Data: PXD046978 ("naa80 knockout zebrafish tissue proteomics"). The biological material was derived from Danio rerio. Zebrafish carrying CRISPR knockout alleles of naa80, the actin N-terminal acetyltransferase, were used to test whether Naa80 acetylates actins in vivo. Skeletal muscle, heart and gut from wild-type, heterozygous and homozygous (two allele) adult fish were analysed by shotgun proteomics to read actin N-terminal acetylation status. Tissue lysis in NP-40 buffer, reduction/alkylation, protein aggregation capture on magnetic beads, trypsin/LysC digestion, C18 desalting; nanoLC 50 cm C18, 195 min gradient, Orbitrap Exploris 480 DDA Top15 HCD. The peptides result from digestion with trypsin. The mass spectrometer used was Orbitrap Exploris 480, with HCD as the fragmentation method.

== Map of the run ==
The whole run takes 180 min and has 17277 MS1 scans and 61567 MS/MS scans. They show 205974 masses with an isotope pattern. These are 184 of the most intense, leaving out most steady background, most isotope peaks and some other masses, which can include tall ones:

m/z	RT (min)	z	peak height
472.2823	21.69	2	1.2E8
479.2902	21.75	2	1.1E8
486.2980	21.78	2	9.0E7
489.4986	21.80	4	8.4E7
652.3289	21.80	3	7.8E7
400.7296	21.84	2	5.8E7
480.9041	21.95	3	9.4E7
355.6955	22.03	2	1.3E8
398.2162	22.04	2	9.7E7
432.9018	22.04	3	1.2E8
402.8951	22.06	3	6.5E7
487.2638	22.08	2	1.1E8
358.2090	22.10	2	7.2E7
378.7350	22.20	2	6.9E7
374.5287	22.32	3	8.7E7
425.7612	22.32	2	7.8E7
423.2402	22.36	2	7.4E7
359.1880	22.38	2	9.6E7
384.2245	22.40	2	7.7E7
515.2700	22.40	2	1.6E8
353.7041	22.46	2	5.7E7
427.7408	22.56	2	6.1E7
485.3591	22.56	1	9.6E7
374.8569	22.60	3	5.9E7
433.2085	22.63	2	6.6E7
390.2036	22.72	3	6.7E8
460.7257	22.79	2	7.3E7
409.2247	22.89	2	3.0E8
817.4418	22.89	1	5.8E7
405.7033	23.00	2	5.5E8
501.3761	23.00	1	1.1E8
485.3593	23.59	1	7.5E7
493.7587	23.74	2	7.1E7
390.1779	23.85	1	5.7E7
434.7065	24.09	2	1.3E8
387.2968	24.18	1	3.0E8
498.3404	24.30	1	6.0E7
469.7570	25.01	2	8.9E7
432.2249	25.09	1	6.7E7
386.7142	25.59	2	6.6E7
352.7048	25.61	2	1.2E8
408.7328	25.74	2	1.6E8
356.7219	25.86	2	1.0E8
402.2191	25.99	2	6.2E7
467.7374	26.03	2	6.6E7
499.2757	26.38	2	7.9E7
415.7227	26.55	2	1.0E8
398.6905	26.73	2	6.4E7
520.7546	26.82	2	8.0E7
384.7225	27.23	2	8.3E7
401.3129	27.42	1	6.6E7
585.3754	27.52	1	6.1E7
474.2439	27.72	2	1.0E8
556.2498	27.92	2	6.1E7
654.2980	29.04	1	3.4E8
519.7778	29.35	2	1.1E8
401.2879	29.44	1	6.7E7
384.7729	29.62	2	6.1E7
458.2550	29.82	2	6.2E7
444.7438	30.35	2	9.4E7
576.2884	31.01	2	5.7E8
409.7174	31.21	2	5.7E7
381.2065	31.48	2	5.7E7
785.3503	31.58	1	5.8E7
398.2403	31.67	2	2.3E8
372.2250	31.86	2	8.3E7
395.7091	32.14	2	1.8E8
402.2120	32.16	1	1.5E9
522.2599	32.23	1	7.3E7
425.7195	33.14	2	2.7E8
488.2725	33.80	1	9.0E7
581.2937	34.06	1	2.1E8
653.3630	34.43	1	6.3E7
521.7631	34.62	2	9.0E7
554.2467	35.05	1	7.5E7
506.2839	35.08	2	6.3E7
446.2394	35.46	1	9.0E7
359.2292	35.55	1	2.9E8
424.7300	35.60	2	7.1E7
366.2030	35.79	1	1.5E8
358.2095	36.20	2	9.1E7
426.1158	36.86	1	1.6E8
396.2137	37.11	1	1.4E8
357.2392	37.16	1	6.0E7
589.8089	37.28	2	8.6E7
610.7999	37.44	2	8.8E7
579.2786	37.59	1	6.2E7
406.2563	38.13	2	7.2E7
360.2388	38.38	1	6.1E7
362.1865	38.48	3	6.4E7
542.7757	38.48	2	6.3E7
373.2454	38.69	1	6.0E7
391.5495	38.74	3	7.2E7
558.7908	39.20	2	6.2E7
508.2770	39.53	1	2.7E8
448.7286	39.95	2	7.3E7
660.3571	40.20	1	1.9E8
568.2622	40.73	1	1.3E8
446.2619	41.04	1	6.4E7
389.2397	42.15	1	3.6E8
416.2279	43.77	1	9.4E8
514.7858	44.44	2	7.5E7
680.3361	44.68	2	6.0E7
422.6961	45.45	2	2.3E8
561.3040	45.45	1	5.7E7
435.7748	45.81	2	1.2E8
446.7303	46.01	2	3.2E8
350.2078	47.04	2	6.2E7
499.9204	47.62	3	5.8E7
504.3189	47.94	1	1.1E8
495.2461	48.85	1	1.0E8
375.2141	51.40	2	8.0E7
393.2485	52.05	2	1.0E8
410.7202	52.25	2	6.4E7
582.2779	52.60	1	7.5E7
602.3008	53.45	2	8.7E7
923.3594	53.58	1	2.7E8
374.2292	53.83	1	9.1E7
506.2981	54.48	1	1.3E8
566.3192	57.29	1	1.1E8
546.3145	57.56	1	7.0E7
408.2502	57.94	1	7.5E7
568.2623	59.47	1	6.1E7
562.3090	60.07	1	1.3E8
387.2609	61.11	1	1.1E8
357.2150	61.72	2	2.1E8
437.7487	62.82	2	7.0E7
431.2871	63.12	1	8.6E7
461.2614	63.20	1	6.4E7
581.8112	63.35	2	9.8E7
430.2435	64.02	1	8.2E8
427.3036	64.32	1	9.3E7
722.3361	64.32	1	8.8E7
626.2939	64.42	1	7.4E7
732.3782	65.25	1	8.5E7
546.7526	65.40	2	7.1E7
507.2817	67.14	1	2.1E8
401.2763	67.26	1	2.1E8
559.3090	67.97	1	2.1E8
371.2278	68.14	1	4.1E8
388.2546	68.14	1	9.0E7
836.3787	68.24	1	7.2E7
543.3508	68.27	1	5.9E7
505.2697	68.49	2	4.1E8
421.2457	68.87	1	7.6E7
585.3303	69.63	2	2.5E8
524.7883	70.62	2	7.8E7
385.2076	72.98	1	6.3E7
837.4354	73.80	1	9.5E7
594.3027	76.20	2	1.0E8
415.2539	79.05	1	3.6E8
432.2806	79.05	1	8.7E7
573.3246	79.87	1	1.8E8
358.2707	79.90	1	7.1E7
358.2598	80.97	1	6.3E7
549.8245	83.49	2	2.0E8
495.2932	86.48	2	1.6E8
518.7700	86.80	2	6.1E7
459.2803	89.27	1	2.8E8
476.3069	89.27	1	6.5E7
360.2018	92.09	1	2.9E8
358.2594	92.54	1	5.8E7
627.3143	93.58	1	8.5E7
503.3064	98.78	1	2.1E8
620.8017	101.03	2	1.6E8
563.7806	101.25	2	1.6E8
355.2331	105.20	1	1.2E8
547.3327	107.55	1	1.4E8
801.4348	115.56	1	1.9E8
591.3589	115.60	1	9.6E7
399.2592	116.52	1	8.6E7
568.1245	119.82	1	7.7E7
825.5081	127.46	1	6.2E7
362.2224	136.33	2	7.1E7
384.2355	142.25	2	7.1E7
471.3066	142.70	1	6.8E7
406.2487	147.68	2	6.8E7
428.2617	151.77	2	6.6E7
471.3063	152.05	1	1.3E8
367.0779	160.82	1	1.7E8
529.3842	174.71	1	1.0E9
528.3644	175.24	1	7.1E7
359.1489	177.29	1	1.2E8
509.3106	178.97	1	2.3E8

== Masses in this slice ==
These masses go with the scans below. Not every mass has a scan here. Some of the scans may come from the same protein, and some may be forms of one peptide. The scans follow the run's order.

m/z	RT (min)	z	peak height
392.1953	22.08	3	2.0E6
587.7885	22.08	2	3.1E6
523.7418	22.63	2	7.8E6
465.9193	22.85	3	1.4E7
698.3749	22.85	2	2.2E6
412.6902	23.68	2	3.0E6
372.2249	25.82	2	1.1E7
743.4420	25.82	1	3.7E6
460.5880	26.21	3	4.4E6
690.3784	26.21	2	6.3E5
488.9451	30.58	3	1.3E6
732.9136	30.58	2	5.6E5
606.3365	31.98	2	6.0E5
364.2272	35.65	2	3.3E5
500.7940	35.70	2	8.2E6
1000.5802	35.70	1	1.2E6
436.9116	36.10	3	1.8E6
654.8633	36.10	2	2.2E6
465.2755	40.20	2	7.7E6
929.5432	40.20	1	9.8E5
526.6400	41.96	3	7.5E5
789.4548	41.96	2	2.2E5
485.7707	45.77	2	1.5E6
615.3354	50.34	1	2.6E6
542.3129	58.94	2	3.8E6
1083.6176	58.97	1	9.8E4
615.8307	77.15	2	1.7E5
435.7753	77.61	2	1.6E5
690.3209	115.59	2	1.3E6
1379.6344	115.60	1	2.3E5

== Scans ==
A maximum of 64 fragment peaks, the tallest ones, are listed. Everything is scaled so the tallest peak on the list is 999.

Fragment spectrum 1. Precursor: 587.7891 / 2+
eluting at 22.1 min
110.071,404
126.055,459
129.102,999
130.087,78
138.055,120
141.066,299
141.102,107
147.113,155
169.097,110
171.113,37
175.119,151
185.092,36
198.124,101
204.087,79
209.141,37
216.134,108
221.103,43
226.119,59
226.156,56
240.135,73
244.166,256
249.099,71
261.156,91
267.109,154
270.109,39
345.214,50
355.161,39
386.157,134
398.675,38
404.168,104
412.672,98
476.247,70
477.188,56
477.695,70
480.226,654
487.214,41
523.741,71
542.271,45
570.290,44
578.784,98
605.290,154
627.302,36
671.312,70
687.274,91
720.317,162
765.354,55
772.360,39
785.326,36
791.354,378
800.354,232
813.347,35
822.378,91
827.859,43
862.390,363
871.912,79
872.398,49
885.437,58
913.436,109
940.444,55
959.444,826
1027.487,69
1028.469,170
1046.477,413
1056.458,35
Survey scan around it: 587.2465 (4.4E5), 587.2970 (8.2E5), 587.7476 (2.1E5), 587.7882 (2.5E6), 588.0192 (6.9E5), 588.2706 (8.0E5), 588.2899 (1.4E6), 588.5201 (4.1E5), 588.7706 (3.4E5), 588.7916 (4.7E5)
Likeliest peptide: KSPAADESVDR [very high]
Peak annotations:
175.12 → y1
476.25 → y4
605.29 → y5
720.32 → y6
791.35 → y7
862.39 → y8
959.44 → y9
480.23 → y9^2+
1046.48 → y10
523.74 → y10^2+
216.13 → b2
570.29 → b6
885.44 → b9
1028.47 → y10-H2O
198.12 → b2-H2O
578.78 → parent-H2O^2+
141.10 → int. PA-CO
169.10 → int. PA
185.09 → int. SP
240.14 → int. PAA
355.16 → int. PAAD

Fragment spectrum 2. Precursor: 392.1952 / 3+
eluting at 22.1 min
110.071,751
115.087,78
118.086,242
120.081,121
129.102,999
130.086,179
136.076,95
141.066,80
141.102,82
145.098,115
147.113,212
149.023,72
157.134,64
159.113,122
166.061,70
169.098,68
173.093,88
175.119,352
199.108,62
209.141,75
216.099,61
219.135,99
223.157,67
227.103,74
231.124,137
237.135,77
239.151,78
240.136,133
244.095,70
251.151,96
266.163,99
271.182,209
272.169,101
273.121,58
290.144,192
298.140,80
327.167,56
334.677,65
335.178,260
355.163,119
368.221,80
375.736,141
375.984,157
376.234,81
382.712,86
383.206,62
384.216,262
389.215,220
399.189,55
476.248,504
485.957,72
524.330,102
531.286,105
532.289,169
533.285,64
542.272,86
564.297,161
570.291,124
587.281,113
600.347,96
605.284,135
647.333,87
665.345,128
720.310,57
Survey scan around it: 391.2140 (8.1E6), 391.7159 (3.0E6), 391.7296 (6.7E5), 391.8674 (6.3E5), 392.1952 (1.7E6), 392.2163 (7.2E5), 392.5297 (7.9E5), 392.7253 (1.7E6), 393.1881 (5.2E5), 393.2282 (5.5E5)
Same neutral mass as scan 1, at another charge and at about the same time. The peaks in common include scan 1's b6, y1, y4, y5 and y6.
Likeliest peptide: KSPAADESVDR [very high]
Peak annotations:
175.12 → y1
290.14 → y2
389.22 → y3
476.25 → y4
605.28 → y5
720.31 → y6
570.29 → b6
273.12 → y2-NH3
587.28 → y5-H2O
199.11 → b2-NH3

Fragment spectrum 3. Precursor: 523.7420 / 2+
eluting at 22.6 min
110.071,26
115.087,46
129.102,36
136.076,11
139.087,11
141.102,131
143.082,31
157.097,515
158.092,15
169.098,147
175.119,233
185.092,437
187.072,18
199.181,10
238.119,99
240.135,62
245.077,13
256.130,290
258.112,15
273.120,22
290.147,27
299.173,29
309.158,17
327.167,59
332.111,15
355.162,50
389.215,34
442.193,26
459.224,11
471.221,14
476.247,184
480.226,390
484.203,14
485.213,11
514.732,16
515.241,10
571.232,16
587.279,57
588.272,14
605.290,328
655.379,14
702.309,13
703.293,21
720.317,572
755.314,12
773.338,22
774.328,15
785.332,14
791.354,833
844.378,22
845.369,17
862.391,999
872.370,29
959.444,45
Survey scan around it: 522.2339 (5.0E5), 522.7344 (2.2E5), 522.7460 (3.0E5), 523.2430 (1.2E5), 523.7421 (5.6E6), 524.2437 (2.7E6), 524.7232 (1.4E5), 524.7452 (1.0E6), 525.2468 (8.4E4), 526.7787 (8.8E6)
Compared with scan 1, the neutral mass is about 128.09 Da lighter. The peaks in common include scan 1's y1, y4, y5, y6, y7, y8, y9 and y9^2+. Moved by the same mass: scan 1's b6 to 442.19 (b5 here).
Likeliest peptide: SPAADESVDR [very high]
Peak annotations:
175.12 → y1
290.15 → y2
389.22 → y3
476.25 → y4
605.29 → y5
720.32 → y6
791.35 → y7
862.39 → y8
959.44 → y9
480.23 → y9^2+
185.09 → b2
256.13 → b3
327.17 → b4
442.19 → b5
571.23 → b6
872.37 → b9
158.09 → y1-NH3
273.12 → y2-NH3
459.22 → y4-NH3
587.28 → y5-H2O
702.31 → y6-H2O
703.29 → y6-NH3
773.34 → y7-H2O
774.33 → y7-NH3
844.38 → y8-H2O
845.37 → y8-NH3
471.22 → y9-H2O^2+
238.12 → b3-H2O
309.16 → b4-H2O
157.10 → a2
299.17 → a4
514.73 → parent-H2O^2+
115.09 → int. AA-CO
141.10 → int. PA-CO
143.08 → int. AA
169.10 → int. PA
187.07 → int. AD
240.14 → int. PAA
245.08 → int. DE
332.11 → int. DES
355.16 → int. PAAD
484.20 → int. PAADE

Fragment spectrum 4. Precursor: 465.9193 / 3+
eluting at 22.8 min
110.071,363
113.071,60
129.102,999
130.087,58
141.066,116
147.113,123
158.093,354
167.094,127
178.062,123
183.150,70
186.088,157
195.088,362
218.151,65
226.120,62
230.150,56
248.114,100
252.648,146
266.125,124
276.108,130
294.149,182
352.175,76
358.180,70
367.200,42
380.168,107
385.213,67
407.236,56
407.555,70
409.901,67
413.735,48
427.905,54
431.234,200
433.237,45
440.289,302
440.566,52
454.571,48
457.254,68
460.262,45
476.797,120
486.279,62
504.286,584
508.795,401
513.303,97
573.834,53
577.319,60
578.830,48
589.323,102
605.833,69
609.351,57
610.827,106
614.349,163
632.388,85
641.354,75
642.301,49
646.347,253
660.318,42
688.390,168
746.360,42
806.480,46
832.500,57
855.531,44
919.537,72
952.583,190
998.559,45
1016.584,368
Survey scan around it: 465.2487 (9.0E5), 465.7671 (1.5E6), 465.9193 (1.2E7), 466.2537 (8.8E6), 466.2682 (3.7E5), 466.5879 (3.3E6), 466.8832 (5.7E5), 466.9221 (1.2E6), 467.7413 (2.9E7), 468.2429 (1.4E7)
Likeliest peptide: NAGHPSSLKPIM(ox)K [very high]
Peak annotations:
147.11 → y1
294.15 → y2
407.24 → y3
504.29 → y4
252.65 → y4^2+
632.39 → y5
832.50 → y7
919.54 → y8
460.26 → y8^2+
1016.58 → y9
508.80 → y9^2+
577.32 → y10^2+
605.83 → y11^2+
641.35 → y12^2+
427.91 → y12^3+
186.09 → b2
380.17 → b4
129.10 → y1-H2O
130.09 → y1-NH3
230.15 → y2-CH4SO
440.29 → y4-CH4SO
486.28 → y4-H2O
855.53 → y8-CH4SO
952.58 → y9-CH4SO
998.56 → y9-H2O
476.80 → y9-CH4SO^2+
573.83 → y11-CH4SO^2+
609.35 → y12-CH4SO^2+
746.36 → b8-H2O
158.09 → a2
352.18 → a4
266.13 → int. AGH
358.18 → int. PIM(ox)
513.30 → int. PSSLK
110.07 → immonium H

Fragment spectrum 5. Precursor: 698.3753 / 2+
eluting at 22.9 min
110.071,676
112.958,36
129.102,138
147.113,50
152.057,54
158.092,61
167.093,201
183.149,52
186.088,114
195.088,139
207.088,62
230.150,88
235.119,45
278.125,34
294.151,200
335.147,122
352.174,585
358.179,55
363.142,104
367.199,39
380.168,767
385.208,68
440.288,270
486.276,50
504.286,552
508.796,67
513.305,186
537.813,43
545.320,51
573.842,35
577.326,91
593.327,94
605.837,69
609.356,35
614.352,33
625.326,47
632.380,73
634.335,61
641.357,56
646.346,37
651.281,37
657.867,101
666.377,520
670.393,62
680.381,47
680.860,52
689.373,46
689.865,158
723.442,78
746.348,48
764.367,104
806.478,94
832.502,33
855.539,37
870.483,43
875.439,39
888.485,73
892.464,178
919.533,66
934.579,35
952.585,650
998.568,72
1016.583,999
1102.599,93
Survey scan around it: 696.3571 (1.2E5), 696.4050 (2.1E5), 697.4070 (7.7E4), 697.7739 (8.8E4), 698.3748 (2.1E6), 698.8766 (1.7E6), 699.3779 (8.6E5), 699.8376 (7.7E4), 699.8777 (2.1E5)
Same neutral mass as scan 4, at another charge and at about the same time. Recurring here: that scan's y5, y7, y8, y9, y9^2+, y10^2+, y11^2+ and y12^2+.
Likeliest peptide: NAGHPSSLKPIM(ox)K [very high]
Peak annotations:
147.11 → y1
294.15 → y2
504.29 → y4
632.38 → y5
832.50 → y7
919.53 → y8
1016.58 → y9
508.80 → y9^2+
577.33 → y10^2+
605.84 → y11^2+
641.36 → y12^2+
186.09 → b2
380.17 → b4
651.28 → b7
764.37 → b8
892.46 → b9
1102.60 → b11
625.33 → b12^2+
129.10 → y1-H2O
230.15 → y2-CH4SO
440.29 → y4-CH4SO
486.28 → y4-H2O
952.59 → y9-CH4SO
998.57 → y9-H2O
609.36 → y12-CH4SO^2+
363.14 → b4-NH3
746.35 → b8-H2O
875.44 → b9-NH3
158.09 → a2
352.17 → a4
666.38 → parent-CH4SO^2+
689.37 → parent-H2O^2+
689.87 → parent-NH3^2+
167.09 → int. GH-CO
195.09 → int. GH
235.12 → int. HP
358.18 → int. PIM(ox)
385.21 → int. PSSL
513.31 → int. PSSLK
110.07 → immonium H

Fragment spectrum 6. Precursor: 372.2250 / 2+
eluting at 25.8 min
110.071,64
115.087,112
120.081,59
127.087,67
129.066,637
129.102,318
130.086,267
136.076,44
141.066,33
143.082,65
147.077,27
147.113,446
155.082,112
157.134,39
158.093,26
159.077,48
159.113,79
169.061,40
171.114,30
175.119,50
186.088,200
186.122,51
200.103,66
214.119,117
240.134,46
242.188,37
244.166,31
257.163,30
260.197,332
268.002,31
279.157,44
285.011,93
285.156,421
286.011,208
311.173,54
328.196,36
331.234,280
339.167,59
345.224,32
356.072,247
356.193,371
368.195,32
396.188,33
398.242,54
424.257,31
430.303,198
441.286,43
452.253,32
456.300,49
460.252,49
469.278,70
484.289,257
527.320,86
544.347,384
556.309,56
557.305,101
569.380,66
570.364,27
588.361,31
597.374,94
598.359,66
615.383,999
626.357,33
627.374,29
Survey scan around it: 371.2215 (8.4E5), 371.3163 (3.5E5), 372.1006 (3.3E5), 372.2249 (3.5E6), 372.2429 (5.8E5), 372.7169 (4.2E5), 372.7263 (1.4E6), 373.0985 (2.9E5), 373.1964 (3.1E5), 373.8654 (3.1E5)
Likeliest peptide: GAANVAIK [very high]
Peak annotations:
147.11 → y1
260.20 → y2
331.23 → y3
430.30 → y4
544.35 → y5
615.38 → y6
129.07 → b2
200.10 → b3
129.10 → y1-H2O
130.09 → y1-NH3
242.19 → y2-H2O
527.32 → y5-NH3
598.36 → y6-NH3
396.19 → b5-NH3
115.09 → int. AA-CO
143.08 → int. AA
158.09 → int. AN-CO
171.11 → int. VA
186.09 → int. AN
186.12 → int. NV-CO
214.12 → int. NV
285.16 → int. ANV
356.19 → int. AANV
398.24 → int. NVAI

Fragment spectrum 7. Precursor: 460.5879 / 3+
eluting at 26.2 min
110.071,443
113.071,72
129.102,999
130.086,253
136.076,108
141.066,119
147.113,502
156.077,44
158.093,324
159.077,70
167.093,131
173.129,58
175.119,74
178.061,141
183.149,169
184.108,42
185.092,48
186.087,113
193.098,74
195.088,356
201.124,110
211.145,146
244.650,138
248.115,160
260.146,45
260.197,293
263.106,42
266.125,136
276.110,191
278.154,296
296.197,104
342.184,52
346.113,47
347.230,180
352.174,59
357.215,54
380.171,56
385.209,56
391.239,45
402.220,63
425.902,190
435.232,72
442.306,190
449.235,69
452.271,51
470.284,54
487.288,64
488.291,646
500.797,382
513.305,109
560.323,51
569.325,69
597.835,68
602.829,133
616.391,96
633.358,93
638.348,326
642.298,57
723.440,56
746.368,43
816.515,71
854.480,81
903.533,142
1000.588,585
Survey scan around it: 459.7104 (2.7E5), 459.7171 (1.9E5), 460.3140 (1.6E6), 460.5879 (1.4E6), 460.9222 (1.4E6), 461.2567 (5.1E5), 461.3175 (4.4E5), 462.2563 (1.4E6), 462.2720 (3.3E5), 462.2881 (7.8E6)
Relative to scan 5, this peptide measures about 15.99 Da lighter. Shared peaks include that scan's b2, b4 and y1. Moved by the same mass: scan 5's y2 to 278.15, y4 to 488.29, y5 to 616.39, y8 to 903.53, y9 to 1000.59.
Likeliest peptide: NAGHPSSLKPIMK [very high]
Peak annotations:
147.11 → y1
278.15 → y2
391.24 → y3
488.29 → y4
244.65 → y4^2+
616.39 → y5
903.53 → y8
452.27 → y8^2+
1000.59 → y9
500.80 → y9^2+
569.33 → y10^2+
597.84 → y11^2+
633.36 → y12^2+
186.09 → b2
380.17 → b4
129.10 → y1-H2O
130.09 → y1-NH3
470.28 → y4-H2O
560.32 → y10-H2O^2+
746.37 → b8-H2O
158.09 → a2
352.17 → a4
167.09 → int. GH-CO
173.13 → int. SL-CO
183.15 → int. PI-CO
185.09 → int. PS
195.09 → int. GH
201.12 → int. SL
211.15 → int. PI
266.13 → int. AGH
342.18 → int. PIM
385.21 → int. PSSL
513.31 → int. PSSLK
110.07 → immonium H

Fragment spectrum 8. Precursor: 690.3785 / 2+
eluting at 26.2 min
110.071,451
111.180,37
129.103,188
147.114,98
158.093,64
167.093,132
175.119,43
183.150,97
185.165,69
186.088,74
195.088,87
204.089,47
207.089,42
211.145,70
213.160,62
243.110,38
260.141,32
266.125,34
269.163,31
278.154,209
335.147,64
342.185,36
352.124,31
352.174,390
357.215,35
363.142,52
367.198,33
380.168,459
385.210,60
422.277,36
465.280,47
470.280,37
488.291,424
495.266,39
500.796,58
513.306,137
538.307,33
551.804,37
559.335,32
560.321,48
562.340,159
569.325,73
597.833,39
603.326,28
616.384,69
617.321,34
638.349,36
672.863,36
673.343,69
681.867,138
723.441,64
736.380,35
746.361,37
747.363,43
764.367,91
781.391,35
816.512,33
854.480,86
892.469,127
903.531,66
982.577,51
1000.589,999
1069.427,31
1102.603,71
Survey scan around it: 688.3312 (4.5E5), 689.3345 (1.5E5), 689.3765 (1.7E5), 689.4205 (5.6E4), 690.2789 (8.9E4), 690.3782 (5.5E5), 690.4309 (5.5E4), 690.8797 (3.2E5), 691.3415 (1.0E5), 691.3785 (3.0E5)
The same neutral mass as scan 7, at another charge and at about the same time. Recurring here: scan 7's y2, y4, y5, y8, y9, y9^2+, y10^2+ and y11^2+.
Likeliest peptide: NAGHPSSLKPIMK [very high]
Peak annotations:
147.11 → y1
278.15 → y2
488.29 → y4
616.38 → y5
816.51 → y7
903.53 → y8
1000.59 → y9
500.80 → y9^2+
569.33 → y10^2+
597.83 → y11^2+
186.09 → b2
243.11 → b3
380.17 → b4
764.37 → b8
892.47 → b9
495.27 → b10^2+
1102.60 → b11
551.80 → b11^2+
617.32 → b12^2+
129.10 → y1-H2O
260.14 → y2-H2O
470.28 → y4-H2O
982.58 → y9-H2O
560.32 → y10-H2O^2+
363.14 → b4-NH3
746.36 → b8-H2O
158.09 → a2
352.17 → a4
736.38 → a8
681.87 → parent-NH3^2+
167.09 → int. GH-CO
183.15 → int. PI-CO
195.09 → int. GH
211.15 → int. PI
266.13 → int. AGH
342.19 → int. PIM
385.21 → int. PSSL
513.31 → int. PSSLK
110.07 → immonium H

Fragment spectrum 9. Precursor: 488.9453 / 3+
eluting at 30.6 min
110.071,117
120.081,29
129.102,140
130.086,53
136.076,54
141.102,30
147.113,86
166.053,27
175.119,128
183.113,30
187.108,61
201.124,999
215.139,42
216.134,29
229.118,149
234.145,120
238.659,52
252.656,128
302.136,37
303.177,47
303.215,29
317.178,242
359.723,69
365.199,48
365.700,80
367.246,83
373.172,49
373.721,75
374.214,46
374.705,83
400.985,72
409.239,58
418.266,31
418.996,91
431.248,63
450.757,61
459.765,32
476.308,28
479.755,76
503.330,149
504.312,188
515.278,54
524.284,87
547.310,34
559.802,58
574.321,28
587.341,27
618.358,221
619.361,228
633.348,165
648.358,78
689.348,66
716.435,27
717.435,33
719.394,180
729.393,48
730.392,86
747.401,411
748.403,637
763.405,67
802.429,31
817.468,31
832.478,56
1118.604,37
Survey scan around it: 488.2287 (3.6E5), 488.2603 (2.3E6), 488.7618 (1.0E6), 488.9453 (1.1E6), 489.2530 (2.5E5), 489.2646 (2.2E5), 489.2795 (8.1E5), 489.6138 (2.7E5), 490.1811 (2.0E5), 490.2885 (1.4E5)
Likeliest peptide: RPIHEIATEAISK [very high]
Peak annotations:
147.11 → y1
234.15 → y2
418.27 → y4
547.31 → y5
648.36 → y6
719.39 → y7
832.48 → y8
367.25 → b3
252.66 → b4^2+
633.35 → b5
317.18 → b5^2+
373.72 → b6^2+
817.47 → b7
409.24 → b7^2+
459.77 → b8^2+
524.28 → b9^2+
1118.60 → b10
559.80 → b10^2+
129.10 → y1-H2O
130.09 → y1-NH3
216.13 → y2-H2O
201.12 → y4-NH3^2+
175.12 → b3-H2O^2+
450.76 → b8-H2O^2+
515.28 → b9-H2O^2+
302.14 → int. ATE
373.17 → int. ATEA
110.07 → immonium H

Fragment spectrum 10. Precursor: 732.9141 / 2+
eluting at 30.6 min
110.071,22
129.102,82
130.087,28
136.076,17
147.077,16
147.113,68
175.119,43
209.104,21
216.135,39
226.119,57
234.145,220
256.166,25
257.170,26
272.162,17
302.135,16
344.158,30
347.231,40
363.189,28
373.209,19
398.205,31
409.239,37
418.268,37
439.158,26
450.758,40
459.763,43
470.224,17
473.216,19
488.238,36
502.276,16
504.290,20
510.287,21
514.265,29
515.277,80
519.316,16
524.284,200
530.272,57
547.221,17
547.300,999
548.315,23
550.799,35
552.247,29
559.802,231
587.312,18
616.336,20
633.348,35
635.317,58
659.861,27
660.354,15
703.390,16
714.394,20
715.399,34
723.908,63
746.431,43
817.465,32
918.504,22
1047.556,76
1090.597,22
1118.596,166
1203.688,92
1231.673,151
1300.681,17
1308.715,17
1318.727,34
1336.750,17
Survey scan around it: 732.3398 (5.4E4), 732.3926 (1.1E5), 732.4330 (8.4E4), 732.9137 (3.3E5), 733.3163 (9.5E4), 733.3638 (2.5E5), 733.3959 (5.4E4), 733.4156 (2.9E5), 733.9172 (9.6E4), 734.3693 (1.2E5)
Same neutral mass as scan 9, at another charge and at about the same time. Shared peaks include that scan's b7^2+, b8^2+, b9^2+, b10, b10^2+, y1, y2 and y4.
Likeliest peptide: RPIHEIATEAISK [very high]
Peak annotations:
147.11 → y1
234.15 → y2
347.23 → y3
418.27 → y4
1308.72 → y12
633.35 → b5
746.43 → b6
817.47 → b7
409.24 → b7^2+
918.50 → b8
459.76 → b8^2+
1047.56 → b9
524.28 → b9^2+
1118.60 → b10
559.80 → b10^2+
1231.67 → b11
616.34 → b11^2+
1318.73 → b12
659.86 → b12^2+
129.10 → y1-H2O
130.09 → y1-NH3
216.14 → y2-H2O
450.76 → b8-H2O^2+
515.28 → b9-H2O^2+
550.80 → b10-H2O^2+
1090.60 → a10
1203.69 → a11
723.91 → parent-H2O^2+
272.16 → int. AIS
302.14 → int. ATE
110.07 → immonium H

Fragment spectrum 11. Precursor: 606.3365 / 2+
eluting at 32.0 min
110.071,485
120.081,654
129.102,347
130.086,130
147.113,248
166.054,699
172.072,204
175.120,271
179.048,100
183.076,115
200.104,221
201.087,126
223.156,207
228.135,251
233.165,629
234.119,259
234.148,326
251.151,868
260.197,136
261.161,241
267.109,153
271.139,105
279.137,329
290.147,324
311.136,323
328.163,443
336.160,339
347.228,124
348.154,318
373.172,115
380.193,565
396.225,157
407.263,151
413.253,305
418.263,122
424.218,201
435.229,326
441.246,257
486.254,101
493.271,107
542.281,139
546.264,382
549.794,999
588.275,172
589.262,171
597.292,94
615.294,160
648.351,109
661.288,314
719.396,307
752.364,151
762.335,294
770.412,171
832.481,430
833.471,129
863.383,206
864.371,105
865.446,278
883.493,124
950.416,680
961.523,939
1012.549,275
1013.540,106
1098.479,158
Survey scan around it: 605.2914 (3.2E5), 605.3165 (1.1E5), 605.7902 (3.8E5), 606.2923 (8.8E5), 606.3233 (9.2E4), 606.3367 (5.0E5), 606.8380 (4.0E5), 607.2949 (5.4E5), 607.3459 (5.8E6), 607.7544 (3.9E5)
Relative to scan 10, this peptide measures about 253.16 Da lighter. Shared peaks include scan 10's y1, y2, y3 and y4. Moved by the same mass: that scan's b5 to 380.19 (b3 here), b6 to 493.27 (b4 here), b10 to 865.45 (b8 here).
Likeliest peptide: IHEIATEAISK [very high]
Peak annotations:
147.11 → y1
234.15 → y2
347.23 → y3
418.26 → y4
648.35 → y6
719.40 → y7
832.48 → y8
961.52 → y9
549.79 → y10^2+
251.15 → b2
380.19 → b3
493.27 → b4
865.45 → b8
129.10 → y1-H2O
130.09 → y1-NH3
424.22 → b8-H2O^2+
223.16 → a2
373.17 → int. ATEA
110.07 → immonium H

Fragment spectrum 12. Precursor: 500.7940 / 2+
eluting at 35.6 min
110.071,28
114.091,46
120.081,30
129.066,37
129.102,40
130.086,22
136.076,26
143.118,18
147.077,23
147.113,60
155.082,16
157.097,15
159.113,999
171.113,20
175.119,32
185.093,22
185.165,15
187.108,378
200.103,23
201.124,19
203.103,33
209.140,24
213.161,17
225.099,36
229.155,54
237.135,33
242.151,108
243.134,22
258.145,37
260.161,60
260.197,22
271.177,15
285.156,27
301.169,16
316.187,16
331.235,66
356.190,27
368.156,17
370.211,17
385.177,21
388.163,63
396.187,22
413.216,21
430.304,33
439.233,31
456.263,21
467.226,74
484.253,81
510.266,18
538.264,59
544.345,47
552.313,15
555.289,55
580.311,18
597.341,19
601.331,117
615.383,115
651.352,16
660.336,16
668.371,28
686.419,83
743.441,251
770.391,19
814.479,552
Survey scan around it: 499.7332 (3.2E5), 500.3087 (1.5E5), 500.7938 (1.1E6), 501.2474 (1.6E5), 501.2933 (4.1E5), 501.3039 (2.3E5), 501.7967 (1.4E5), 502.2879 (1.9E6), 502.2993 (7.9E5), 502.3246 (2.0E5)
Relative to scan 6, the neutral mass is about 257.14 Da heavier. Recurring here: scan 6's y1, y2, y3, y4, y5 and y6.
Likeliest peptide: SVAGAANVAIK [very high]
Peak annotations:
147.11 → y1
260.20 → y2
331.24 → y3
430.30 → y4
544.35 → y5
615.38 → y6
686.42 → y7
743.44 → y8
814.48 → y9
187.11 → b2
258.15 → b3
129.10 → y1-H2O
130.09 → y1-NH3
439.23 → b6-H2O
159.11 → a2
129.07 → int. AG
143.12 → int. VA-CO
171.11 → int. VA
200.10 → int. AGA
285.16 → int. ANV
356.19 → int. AANV

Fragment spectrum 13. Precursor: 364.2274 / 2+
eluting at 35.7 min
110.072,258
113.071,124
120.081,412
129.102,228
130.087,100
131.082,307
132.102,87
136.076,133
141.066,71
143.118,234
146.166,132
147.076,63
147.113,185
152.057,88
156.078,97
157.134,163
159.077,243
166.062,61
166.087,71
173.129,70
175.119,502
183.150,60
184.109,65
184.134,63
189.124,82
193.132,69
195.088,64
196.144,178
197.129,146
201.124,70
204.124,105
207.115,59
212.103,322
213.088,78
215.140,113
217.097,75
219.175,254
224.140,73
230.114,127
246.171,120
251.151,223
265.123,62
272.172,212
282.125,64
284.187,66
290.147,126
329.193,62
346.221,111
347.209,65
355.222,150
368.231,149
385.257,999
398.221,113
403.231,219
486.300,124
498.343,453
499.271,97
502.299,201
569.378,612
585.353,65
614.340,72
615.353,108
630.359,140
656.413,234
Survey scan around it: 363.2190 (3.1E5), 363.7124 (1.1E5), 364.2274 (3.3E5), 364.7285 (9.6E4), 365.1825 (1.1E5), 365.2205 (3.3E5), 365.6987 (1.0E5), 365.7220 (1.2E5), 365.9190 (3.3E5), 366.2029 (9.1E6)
Likeliest peptide: ASALPIR [very high]
Peak annotations:
175.12 → y1
385.26 → y3
498.34 → y4
569.38 → y5
656.41 → y6
159.08 → b2
230.11 → b3
368.23 → y3-NH3
141.07 → b2-H2O
212.10 → b3-H2O
131.08 → a2
355.22 → parent-H2O^2+

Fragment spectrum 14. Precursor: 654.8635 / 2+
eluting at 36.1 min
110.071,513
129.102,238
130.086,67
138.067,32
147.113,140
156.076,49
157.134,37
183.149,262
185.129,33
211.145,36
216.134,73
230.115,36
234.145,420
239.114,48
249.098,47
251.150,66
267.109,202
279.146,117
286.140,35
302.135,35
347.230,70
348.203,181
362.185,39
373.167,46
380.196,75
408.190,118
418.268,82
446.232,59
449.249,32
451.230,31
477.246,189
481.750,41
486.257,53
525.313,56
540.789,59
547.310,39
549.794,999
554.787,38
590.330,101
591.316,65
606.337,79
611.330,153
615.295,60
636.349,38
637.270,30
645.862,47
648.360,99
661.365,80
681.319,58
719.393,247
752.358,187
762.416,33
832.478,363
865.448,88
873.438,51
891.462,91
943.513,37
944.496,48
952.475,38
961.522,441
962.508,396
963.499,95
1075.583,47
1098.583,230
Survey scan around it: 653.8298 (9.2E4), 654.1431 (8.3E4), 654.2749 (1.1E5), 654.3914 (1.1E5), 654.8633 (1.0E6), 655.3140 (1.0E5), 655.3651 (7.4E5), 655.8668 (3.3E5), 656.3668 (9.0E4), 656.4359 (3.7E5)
Compared with scan 11, the neutral mass is about 97.05 Da heavier. Recurring here: that scan's y2, y3, y4, y6, y7, y8, y9 and y10^2+. Moved by the same mass: that scan's b2 to 348.20 (b3 here), b3 to 477.25 (b4 here), b4 to 590.33 (b5 here), b8 to 962.51 (b9 here).
Likeliest peptide: PIHEIATEAISK [high] or PIHEITAEAISK [very low]
Different peptides fit this precursor.
Peak annotations (top candidate):
147.11 → y1
234.15 → y2
347.23 → y3
418.27 → y4
547.31 → y5
648.36 → y6
719.39 → y7
832.48 → y8
961.52 → y9
1098.58 → y10
549.79 → y10^2+
606.34 → y11^2+
211.15 → b2
348.20 → b3
477.25 → b4
590.33 → b5
661.37 → b6
762.42 → b7
891.46 → b8
446.23 → b8^2+
962.51 → b9
481.75 → b9^2+
1075.58 → b10
129.10 → y1-H2O
130.09 → y1-NH3
216.13 → y2-H2O
943.51 → y9-H2O
540.79 → y10-H2O^2+
873.44 → b8-H2O
944.50 → b9-H2O
183.15 → a2
449.25 → a4
645.86 → parent-H2O^2+
157.13 → int. IA-CO
185.13 → int. IA
239.11 → int. HE-CO
249.10 → int. HE-H2O
251.15 → int. IH
267.11 → int. HE
302.14 → int. ATE
362.19 → int. IHE-H2O
380.20 → int. IHE
451.23 → int. HEIA
110.07 → immonium H

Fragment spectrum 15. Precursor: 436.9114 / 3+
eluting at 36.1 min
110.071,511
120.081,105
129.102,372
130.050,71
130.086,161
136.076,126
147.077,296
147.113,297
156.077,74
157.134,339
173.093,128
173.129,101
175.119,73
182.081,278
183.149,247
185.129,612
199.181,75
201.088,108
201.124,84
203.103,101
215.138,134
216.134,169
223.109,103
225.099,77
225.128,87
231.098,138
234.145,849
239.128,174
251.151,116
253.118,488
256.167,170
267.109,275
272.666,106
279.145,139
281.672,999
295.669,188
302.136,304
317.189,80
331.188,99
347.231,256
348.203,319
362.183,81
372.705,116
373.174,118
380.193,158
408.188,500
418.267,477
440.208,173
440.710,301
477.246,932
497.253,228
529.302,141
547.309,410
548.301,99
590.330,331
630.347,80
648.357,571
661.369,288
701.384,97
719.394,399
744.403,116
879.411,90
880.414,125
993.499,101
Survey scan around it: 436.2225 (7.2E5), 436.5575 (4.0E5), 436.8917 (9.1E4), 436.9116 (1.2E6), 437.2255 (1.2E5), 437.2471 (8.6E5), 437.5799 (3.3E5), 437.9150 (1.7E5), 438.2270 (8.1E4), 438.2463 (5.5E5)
Same neutral mass as scan 14, in a different charge state and at about the same time. Recurring here: scan 14's b6, y1, y2, y3, y4, y5, y6 and y7.
Likeliest peptide: PIHEIATEAISK [very high]
Peak annotations:
147.11 → y1
234.15 → y2
347.23 → y3
418.27 → y4
547.31 → y5
648.36 → y6
719.39 → y7
348.20 → b3
477.25 → b4
239.13 → b4^2+
590.33 → b5
295.67 → b5^2+
661.37 → b6
331.19 → b6^2+
129.10 → y1-H2O
130.09 → y1-NH3
216.13 → y2-H2O
201.12 → y4-NH3^2+
529.30 → y5-H2O
630.35 → y6-H2O
701.38 → y7-H2O
744.40 → b7-H2O
372.71 → b7-H2O^2+
183.15 → a2
157.13 → int. IA-CO
173.09 → int. AT
185.13 → int. IA
201.09 → int. EA
203.10 → int. TE-CO
231.10 → int. TE
251.15 → int. IH
267.11 → int. HE
302.14 → int. ATE
362.18 → int. IHE-H2O
373.17 → int. ATEA
380.19 → int. IHE
110.07 → immonium H

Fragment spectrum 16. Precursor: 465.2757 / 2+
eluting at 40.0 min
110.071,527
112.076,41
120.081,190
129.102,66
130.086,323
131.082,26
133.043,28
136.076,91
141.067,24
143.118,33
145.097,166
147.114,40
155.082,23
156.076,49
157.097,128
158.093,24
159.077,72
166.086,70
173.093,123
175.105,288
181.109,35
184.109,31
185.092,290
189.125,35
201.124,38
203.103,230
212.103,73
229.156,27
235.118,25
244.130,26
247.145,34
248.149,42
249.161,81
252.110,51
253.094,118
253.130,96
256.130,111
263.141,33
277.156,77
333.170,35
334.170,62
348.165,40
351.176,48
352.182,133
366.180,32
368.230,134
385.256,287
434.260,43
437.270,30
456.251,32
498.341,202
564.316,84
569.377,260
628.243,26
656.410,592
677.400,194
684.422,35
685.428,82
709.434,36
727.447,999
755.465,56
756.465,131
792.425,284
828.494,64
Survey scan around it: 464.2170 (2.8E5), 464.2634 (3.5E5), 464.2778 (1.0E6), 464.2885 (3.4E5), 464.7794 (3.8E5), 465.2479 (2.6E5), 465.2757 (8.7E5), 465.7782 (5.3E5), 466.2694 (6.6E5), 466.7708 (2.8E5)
Compared with scan 13, this peptide measures about 202.10 Da heavier. Shared peaks include scan 13's y3, y4, y5 and y6.
Likeliest peptide: TTASALPIR [very high]
Peak annotations:
385.26 → y3
498.34 → y4
569.38 → y5
656.41 → y6
727.45 → y7
828.49 → y8
203.10 → b2
158.09 → y1-NH3
368.23 → y3-NH3
709.43 → y7-H2O
185.09 → b2-H2O
256.13 → b3-H2O
175.11 → a2
131.08 → int. AS-CO
141.07 → int. AS-H2O
145.10 → int. TA-CO
155.08 → int. TA-H2O
159.08 → int. AS
173.09 → int. TA

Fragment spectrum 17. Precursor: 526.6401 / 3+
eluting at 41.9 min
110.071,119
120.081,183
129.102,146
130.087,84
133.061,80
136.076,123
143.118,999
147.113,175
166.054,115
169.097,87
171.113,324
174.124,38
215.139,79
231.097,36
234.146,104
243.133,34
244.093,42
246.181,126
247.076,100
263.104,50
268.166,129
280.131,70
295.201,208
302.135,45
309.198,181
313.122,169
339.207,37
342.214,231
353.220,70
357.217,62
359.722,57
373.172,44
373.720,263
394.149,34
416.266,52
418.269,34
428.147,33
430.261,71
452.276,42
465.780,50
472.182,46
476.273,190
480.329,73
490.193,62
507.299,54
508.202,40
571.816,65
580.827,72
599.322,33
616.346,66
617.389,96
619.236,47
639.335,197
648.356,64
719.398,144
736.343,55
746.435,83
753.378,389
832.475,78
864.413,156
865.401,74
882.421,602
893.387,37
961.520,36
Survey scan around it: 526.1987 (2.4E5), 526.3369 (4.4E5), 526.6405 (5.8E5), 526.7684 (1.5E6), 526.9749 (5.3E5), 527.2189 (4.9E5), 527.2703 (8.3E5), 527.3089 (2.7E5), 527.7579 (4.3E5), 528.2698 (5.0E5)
Compared with scan 9, this peptide measures about 113.08 Da heavier. Shared peaks include scan 9's y1, y2, y4, y6, y7 and y8. Shifted by that mass, divided by the ion's charge: that scan's b3 to 480.33 (b4 here), b4^2+ to 309.20 (b5^2+ here), b5 to 746.44 (b6 here), b5^2+ to 373.72 (b6^2+ here), b6^2+ to 430.26 (b7^2+ here).
Likeliest peptide: LRPIHEIATEAISK [very high]
Peak annotations:
147.11 → y1
234.15 → y2
418.27 → y4
648.36 → y6
719.40 → y7
832.48 → y8
961.52 → y9
480.33 → b4
617.39 → b5
309.20 → b5^2+
746.44 → b6
373.72 → b6^2+
430.26 → b7^2+
465.78 → b8^2+
580.83 → b10^2+
616.35 → b11^2+
129.10 → y1-H2O
130.09 → y1-NH3
507.30 → b9-H2O^2+
571.82 → b10-H2O^2+
302.14 → int. ATE
373.17 → int. ATEA
110.07 → immonium H

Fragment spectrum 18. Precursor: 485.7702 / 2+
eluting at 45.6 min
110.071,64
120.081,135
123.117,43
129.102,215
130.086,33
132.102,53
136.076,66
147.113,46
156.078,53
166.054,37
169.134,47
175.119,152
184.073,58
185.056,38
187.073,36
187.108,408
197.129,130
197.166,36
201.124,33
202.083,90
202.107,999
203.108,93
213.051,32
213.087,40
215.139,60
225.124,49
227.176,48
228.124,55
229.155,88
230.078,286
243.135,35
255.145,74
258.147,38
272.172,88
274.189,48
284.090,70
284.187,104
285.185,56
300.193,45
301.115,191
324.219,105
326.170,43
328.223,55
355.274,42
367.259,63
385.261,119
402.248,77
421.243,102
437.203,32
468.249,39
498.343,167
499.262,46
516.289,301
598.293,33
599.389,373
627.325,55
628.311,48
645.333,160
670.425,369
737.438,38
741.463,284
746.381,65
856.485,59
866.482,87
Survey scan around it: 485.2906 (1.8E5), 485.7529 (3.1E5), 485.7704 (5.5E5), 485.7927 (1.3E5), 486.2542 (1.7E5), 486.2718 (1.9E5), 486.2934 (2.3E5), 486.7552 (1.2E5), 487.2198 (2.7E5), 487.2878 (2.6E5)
Likeliest peptide: NDAATILPR [very high]
Peak annotations:
175.12 → y1
272.17 → y2
498.34 → y4
599.39 → y5
670.43 → y6
741.46 → y7
856.49 → y8
230.08 → b2
301.12 → b3
255.15 → y2-NH3
213.05 → b2-NH3
284.09 → b3-NH3
202.08 → a2
328.22 → int. TIL

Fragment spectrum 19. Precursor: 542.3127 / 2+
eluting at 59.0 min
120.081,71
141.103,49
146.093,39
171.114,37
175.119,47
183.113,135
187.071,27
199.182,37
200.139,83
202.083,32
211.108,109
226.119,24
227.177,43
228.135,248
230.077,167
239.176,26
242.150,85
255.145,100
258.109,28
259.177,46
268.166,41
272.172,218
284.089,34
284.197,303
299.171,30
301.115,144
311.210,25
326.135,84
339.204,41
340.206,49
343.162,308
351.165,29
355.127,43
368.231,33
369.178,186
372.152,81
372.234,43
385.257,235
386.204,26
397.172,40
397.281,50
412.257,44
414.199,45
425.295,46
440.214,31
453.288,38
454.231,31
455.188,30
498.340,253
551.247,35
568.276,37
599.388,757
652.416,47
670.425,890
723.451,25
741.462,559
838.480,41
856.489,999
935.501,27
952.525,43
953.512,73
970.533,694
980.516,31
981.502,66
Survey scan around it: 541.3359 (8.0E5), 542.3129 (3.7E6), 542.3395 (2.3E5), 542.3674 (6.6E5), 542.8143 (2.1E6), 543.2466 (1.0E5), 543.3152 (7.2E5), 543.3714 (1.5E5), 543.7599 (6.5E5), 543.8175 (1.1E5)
Relative to scan 18, the neutral mass is about 113.08 Da heavier. Recurring here: that scan's y1, y2, y4, y5, y6, y7 and y8. Moved by the same mass: scan 18's b2 to 343.16 (b3 here), b3 to 414.20 (b4 here).
Likeliest peptide: INDAATILPR [very high]
Peak annotations:
175.12 → y1
272.17 → y2
385.26 → y3
498.34 → y4
599.39 → y5
670.43 → y6
741.46 → y7
856.49 → y8
970.53 → y9
228.14 → b2
343.16 → b3
414.20 → b4
255.15 → y2-NH3
368.23 → y3-NH3
652.42 → y6-H2O
723.45 → y7-H2O
838.48 → y8-H2O
952.53 → y9-H2O
953.51 → y9-NH3
211.11 → b2-NH3
326.14 → b3-NH3
397.17 → b4-NH3
568.28 → b6-H2O
200.14 → a2
386.20 → a4
187.07 → int. DA
199.18 → int. IL-CO
202.08 → int. ND-CO
227.18 → int. IL
230.08 → int. ND
258.11 → int. DAA
301.12 → int. NDA
372.15 → int. NDAA

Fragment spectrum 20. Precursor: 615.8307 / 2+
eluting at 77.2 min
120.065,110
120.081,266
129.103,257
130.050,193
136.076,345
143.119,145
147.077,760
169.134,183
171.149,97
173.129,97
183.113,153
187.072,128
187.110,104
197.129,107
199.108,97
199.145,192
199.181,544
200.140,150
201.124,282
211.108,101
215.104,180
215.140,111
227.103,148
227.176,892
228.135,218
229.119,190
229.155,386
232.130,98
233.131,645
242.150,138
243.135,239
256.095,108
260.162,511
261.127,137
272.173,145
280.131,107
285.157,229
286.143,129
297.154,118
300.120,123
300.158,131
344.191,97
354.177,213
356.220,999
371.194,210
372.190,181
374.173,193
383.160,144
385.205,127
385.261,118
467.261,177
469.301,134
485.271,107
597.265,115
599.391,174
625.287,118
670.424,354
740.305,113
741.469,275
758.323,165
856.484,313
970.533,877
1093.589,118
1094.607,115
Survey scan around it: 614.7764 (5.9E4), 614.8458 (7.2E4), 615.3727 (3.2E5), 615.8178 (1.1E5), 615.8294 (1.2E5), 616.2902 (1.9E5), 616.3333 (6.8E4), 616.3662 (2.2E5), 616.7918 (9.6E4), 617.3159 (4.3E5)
Against scan 19, this peptide measures about 147.04 Da heavier. Recurring here: that scan's y2, y3, y5, y6, y7, y8 and y9.
Likeliest peptide: M(ox)INDAATILPR [very high]
Peak annotations:
272.17 → y2
385.26 → y3
599.39 → y5
670.42 → y6
741.47 → y7
856.48 → y8
970.53 → y9
261.13 → b2
197.13 → b2-CH4SO
233.13 → a2

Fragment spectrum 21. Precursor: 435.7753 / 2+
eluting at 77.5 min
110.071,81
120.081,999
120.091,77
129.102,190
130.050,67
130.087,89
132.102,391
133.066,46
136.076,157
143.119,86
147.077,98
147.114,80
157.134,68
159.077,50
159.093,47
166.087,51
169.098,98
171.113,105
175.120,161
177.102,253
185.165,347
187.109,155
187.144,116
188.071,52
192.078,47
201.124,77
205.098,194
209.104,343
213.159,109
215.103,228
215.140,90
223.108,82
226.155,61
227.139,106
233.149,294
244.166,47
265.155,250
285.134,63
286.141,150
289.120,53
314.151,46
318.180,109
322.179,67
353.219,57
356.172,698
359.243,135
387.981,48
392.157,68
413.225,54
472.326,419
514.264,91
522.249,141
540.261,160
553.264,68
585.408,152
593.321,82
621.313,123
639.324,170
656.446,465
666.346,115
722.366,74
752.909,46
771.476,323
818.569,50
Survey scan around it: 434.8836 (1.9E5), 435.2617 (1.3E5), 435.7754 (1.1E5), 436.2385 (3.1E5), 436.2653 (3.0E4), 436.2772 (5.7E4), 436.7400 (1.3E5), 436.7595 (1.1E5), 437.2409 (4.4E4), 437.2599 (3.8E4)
Likeliest peptide: VDAILALR [very high]
Peak annotations:
175.12 → y1
359.24 → y3
472.33 → y4
585.41 → y5
656.45 → y6
771.48 → y7
215.10 → b2
286.14 → b3
187.11 → a2

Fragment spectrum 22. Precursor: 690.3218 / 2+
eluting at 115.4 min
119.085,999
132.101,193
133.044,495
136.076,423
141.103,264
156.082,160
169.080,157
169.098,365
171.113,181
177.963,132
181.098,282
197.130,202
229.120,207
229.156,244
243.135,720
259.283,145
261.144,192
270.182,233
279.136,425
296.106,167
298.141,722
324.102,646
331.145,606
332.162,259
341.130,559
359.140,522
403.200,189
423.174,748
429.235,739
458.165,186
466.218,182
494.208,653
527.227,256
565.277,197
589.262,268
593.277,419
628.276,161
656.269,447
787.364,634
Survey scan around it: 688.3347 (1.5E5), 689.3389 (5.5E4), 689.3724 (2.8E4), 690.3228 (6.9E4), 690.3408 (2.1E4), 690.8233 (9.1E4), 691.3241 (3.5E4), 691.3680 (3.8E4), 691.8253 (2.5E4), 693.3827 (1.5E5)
Likeliest peptide: YC(cam)VAVPTC(cam)PAEL [very high]
Peak annotations:
132.10 → y1
261.14 → y2
429.24 → y4
589.26 → y5
787.36 → y7
324.10 → b2
423.17 → b3
494.21 → b4
593.28 → b5
243.14 → y2-H2O
296.11 → a2
565.28 → a5
270.18 → int. VAV
298.14 → int. PAE
331.15 → int. C(cam)VA
341.13 → int. PTC(cam)-H2O
359.14 → int. PTC(cam)
527.23 → int. PTC(cam)PA
656.27 → int. PTC(cam)PAE
133.04 → immonium C(cam)
136.08 → immonium Y

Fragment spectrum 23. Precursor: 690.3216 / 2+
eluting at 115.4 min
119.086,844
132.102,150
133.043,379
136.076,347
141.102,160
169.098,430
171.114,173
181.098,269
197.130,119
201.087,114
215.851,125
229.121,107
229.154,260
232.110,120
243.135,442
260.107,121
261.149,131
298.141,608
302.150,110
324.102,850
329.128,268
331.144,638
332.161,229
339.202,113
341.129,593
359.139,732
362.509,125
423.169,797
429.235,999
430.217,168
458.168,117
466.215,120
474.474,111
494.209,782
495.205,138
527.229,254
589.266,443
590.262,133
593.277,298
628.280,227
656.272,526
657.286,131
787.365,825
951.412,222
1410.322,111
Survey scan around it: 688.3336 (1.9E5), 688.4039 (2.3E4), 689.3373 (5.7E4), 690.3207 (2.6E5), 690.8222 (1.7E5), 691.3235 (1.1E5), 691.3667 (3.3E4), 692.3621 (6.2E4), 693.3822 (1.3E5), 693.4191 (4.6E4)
Same precursor as scan 22 and at about the same time. The peaks in common include scan 22's b3, b4, b5, y1, y2, y4, y5 and y7.
Likeliest peptide: YC(cam)VAVPTC(cam)PAEL [very high]
Peak annotations:
132.10 → y1
261.15 → y2
429.24 → y4
589.27 → y5
787.37 → y7
324.10 → b2
423.17 → b3
494.21 → b4
593.28 → b5
951.41 → b8
243.14 → y2-H2O
466.22 → a4
141.10 → int. PA-CO
169.10 → int. PA
171.11 → int. VA
197.13 → int. VP
201.09 → int. AE
232.11 → int. C(cam)V-CO
260.11 → int. C(cam)V
298.14 → int. PAE
329.13 → int. C(cam)PA
331.14 → int. C(cam)VA
341.13 → int. PTC(cam)-H2O
359.14 → int. PTC(cam)
527.23 → int. PTC(cam)PA
656.27 → int. PTC(cam)PAE
133.04 → immonium C(cam)
136.08 → immonium Y

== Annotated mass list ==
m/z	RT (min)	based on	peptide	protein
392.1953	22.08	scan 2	KSPAADESVDR	vtg2
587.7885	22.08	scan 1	KSPAADESVDR	vtg2
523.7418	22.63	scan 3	SPAADESVDR	vtg2
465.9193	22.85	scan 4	NAGHPSSLKPIM(ox)K	vtg2
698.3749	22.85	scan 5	NAGHPSSLKPIM(ox)K	vtg2
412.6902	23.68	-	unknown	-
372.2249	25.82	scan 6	GAANVAIK	vtg2
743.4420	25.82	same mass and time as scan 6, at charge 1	GAANVAIK	vtg2
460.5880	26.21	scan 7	NAGHPSSLKPIMK	vtg2
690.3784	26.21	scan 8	NAGHPSSLKPIMK	vtg2
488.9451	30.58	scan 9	RPIHEIATEAISK	vtg2
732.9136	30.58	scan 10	RPIHEIATEAISK	vtg2
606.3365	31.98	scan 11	IHEIATEAISK	vtg2
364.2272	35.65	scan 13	ASALPIR	vtg2
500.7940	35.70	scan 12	SVAGAANVAIK	vtg2
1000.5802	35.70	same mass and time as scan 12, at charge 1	SVAGAANVAIK	vtg2
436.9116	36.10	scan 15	PIHEIATEAISK	vtg2
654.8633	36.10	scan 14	PIHEIATEAISK	vtg2
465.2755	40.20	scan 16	TTASALPIR	vtg2
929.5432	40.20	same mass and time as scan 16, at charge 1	TTASALPIR	vtg2
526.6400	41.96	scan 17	LRPIHEIATEAISK	vtg2
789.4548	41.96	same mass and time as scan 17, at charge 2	LRPIHEIATEAISK	vtg2
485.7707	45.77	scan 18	NDAATILPR	vtg2
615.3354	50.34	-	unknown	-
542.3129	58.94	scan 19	INDAATILPR	vtg2
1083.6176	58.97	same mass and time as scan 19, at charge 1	INDAATILPR	vtg2
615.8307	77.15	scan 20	M(ox)INDAATILPR	vtg2
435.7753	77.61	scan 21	VDAILALR	vtg2
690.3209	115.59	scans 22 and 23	YC(cam)VAVPTC(cam)PAEL	vtg2
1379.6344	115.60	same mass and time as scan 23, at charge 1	YC(cam)VAVPTC(cam)PAEL	vtg2

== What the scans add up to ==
- Scans 1, 2, 3, 4, 5, 6, 7, 8, 9, 10, 11, 12, 13, 14, 15, 16, 17, 18, 19, 20, 21, 22 and 23: 16 peptides of Vitellogenin 2 (vtg2, Q1MTC4). These scans cover residues 446-471, 486-498, 505-513, 516-523, 604-614, 650-660 and 693-703 of its 1631 residues.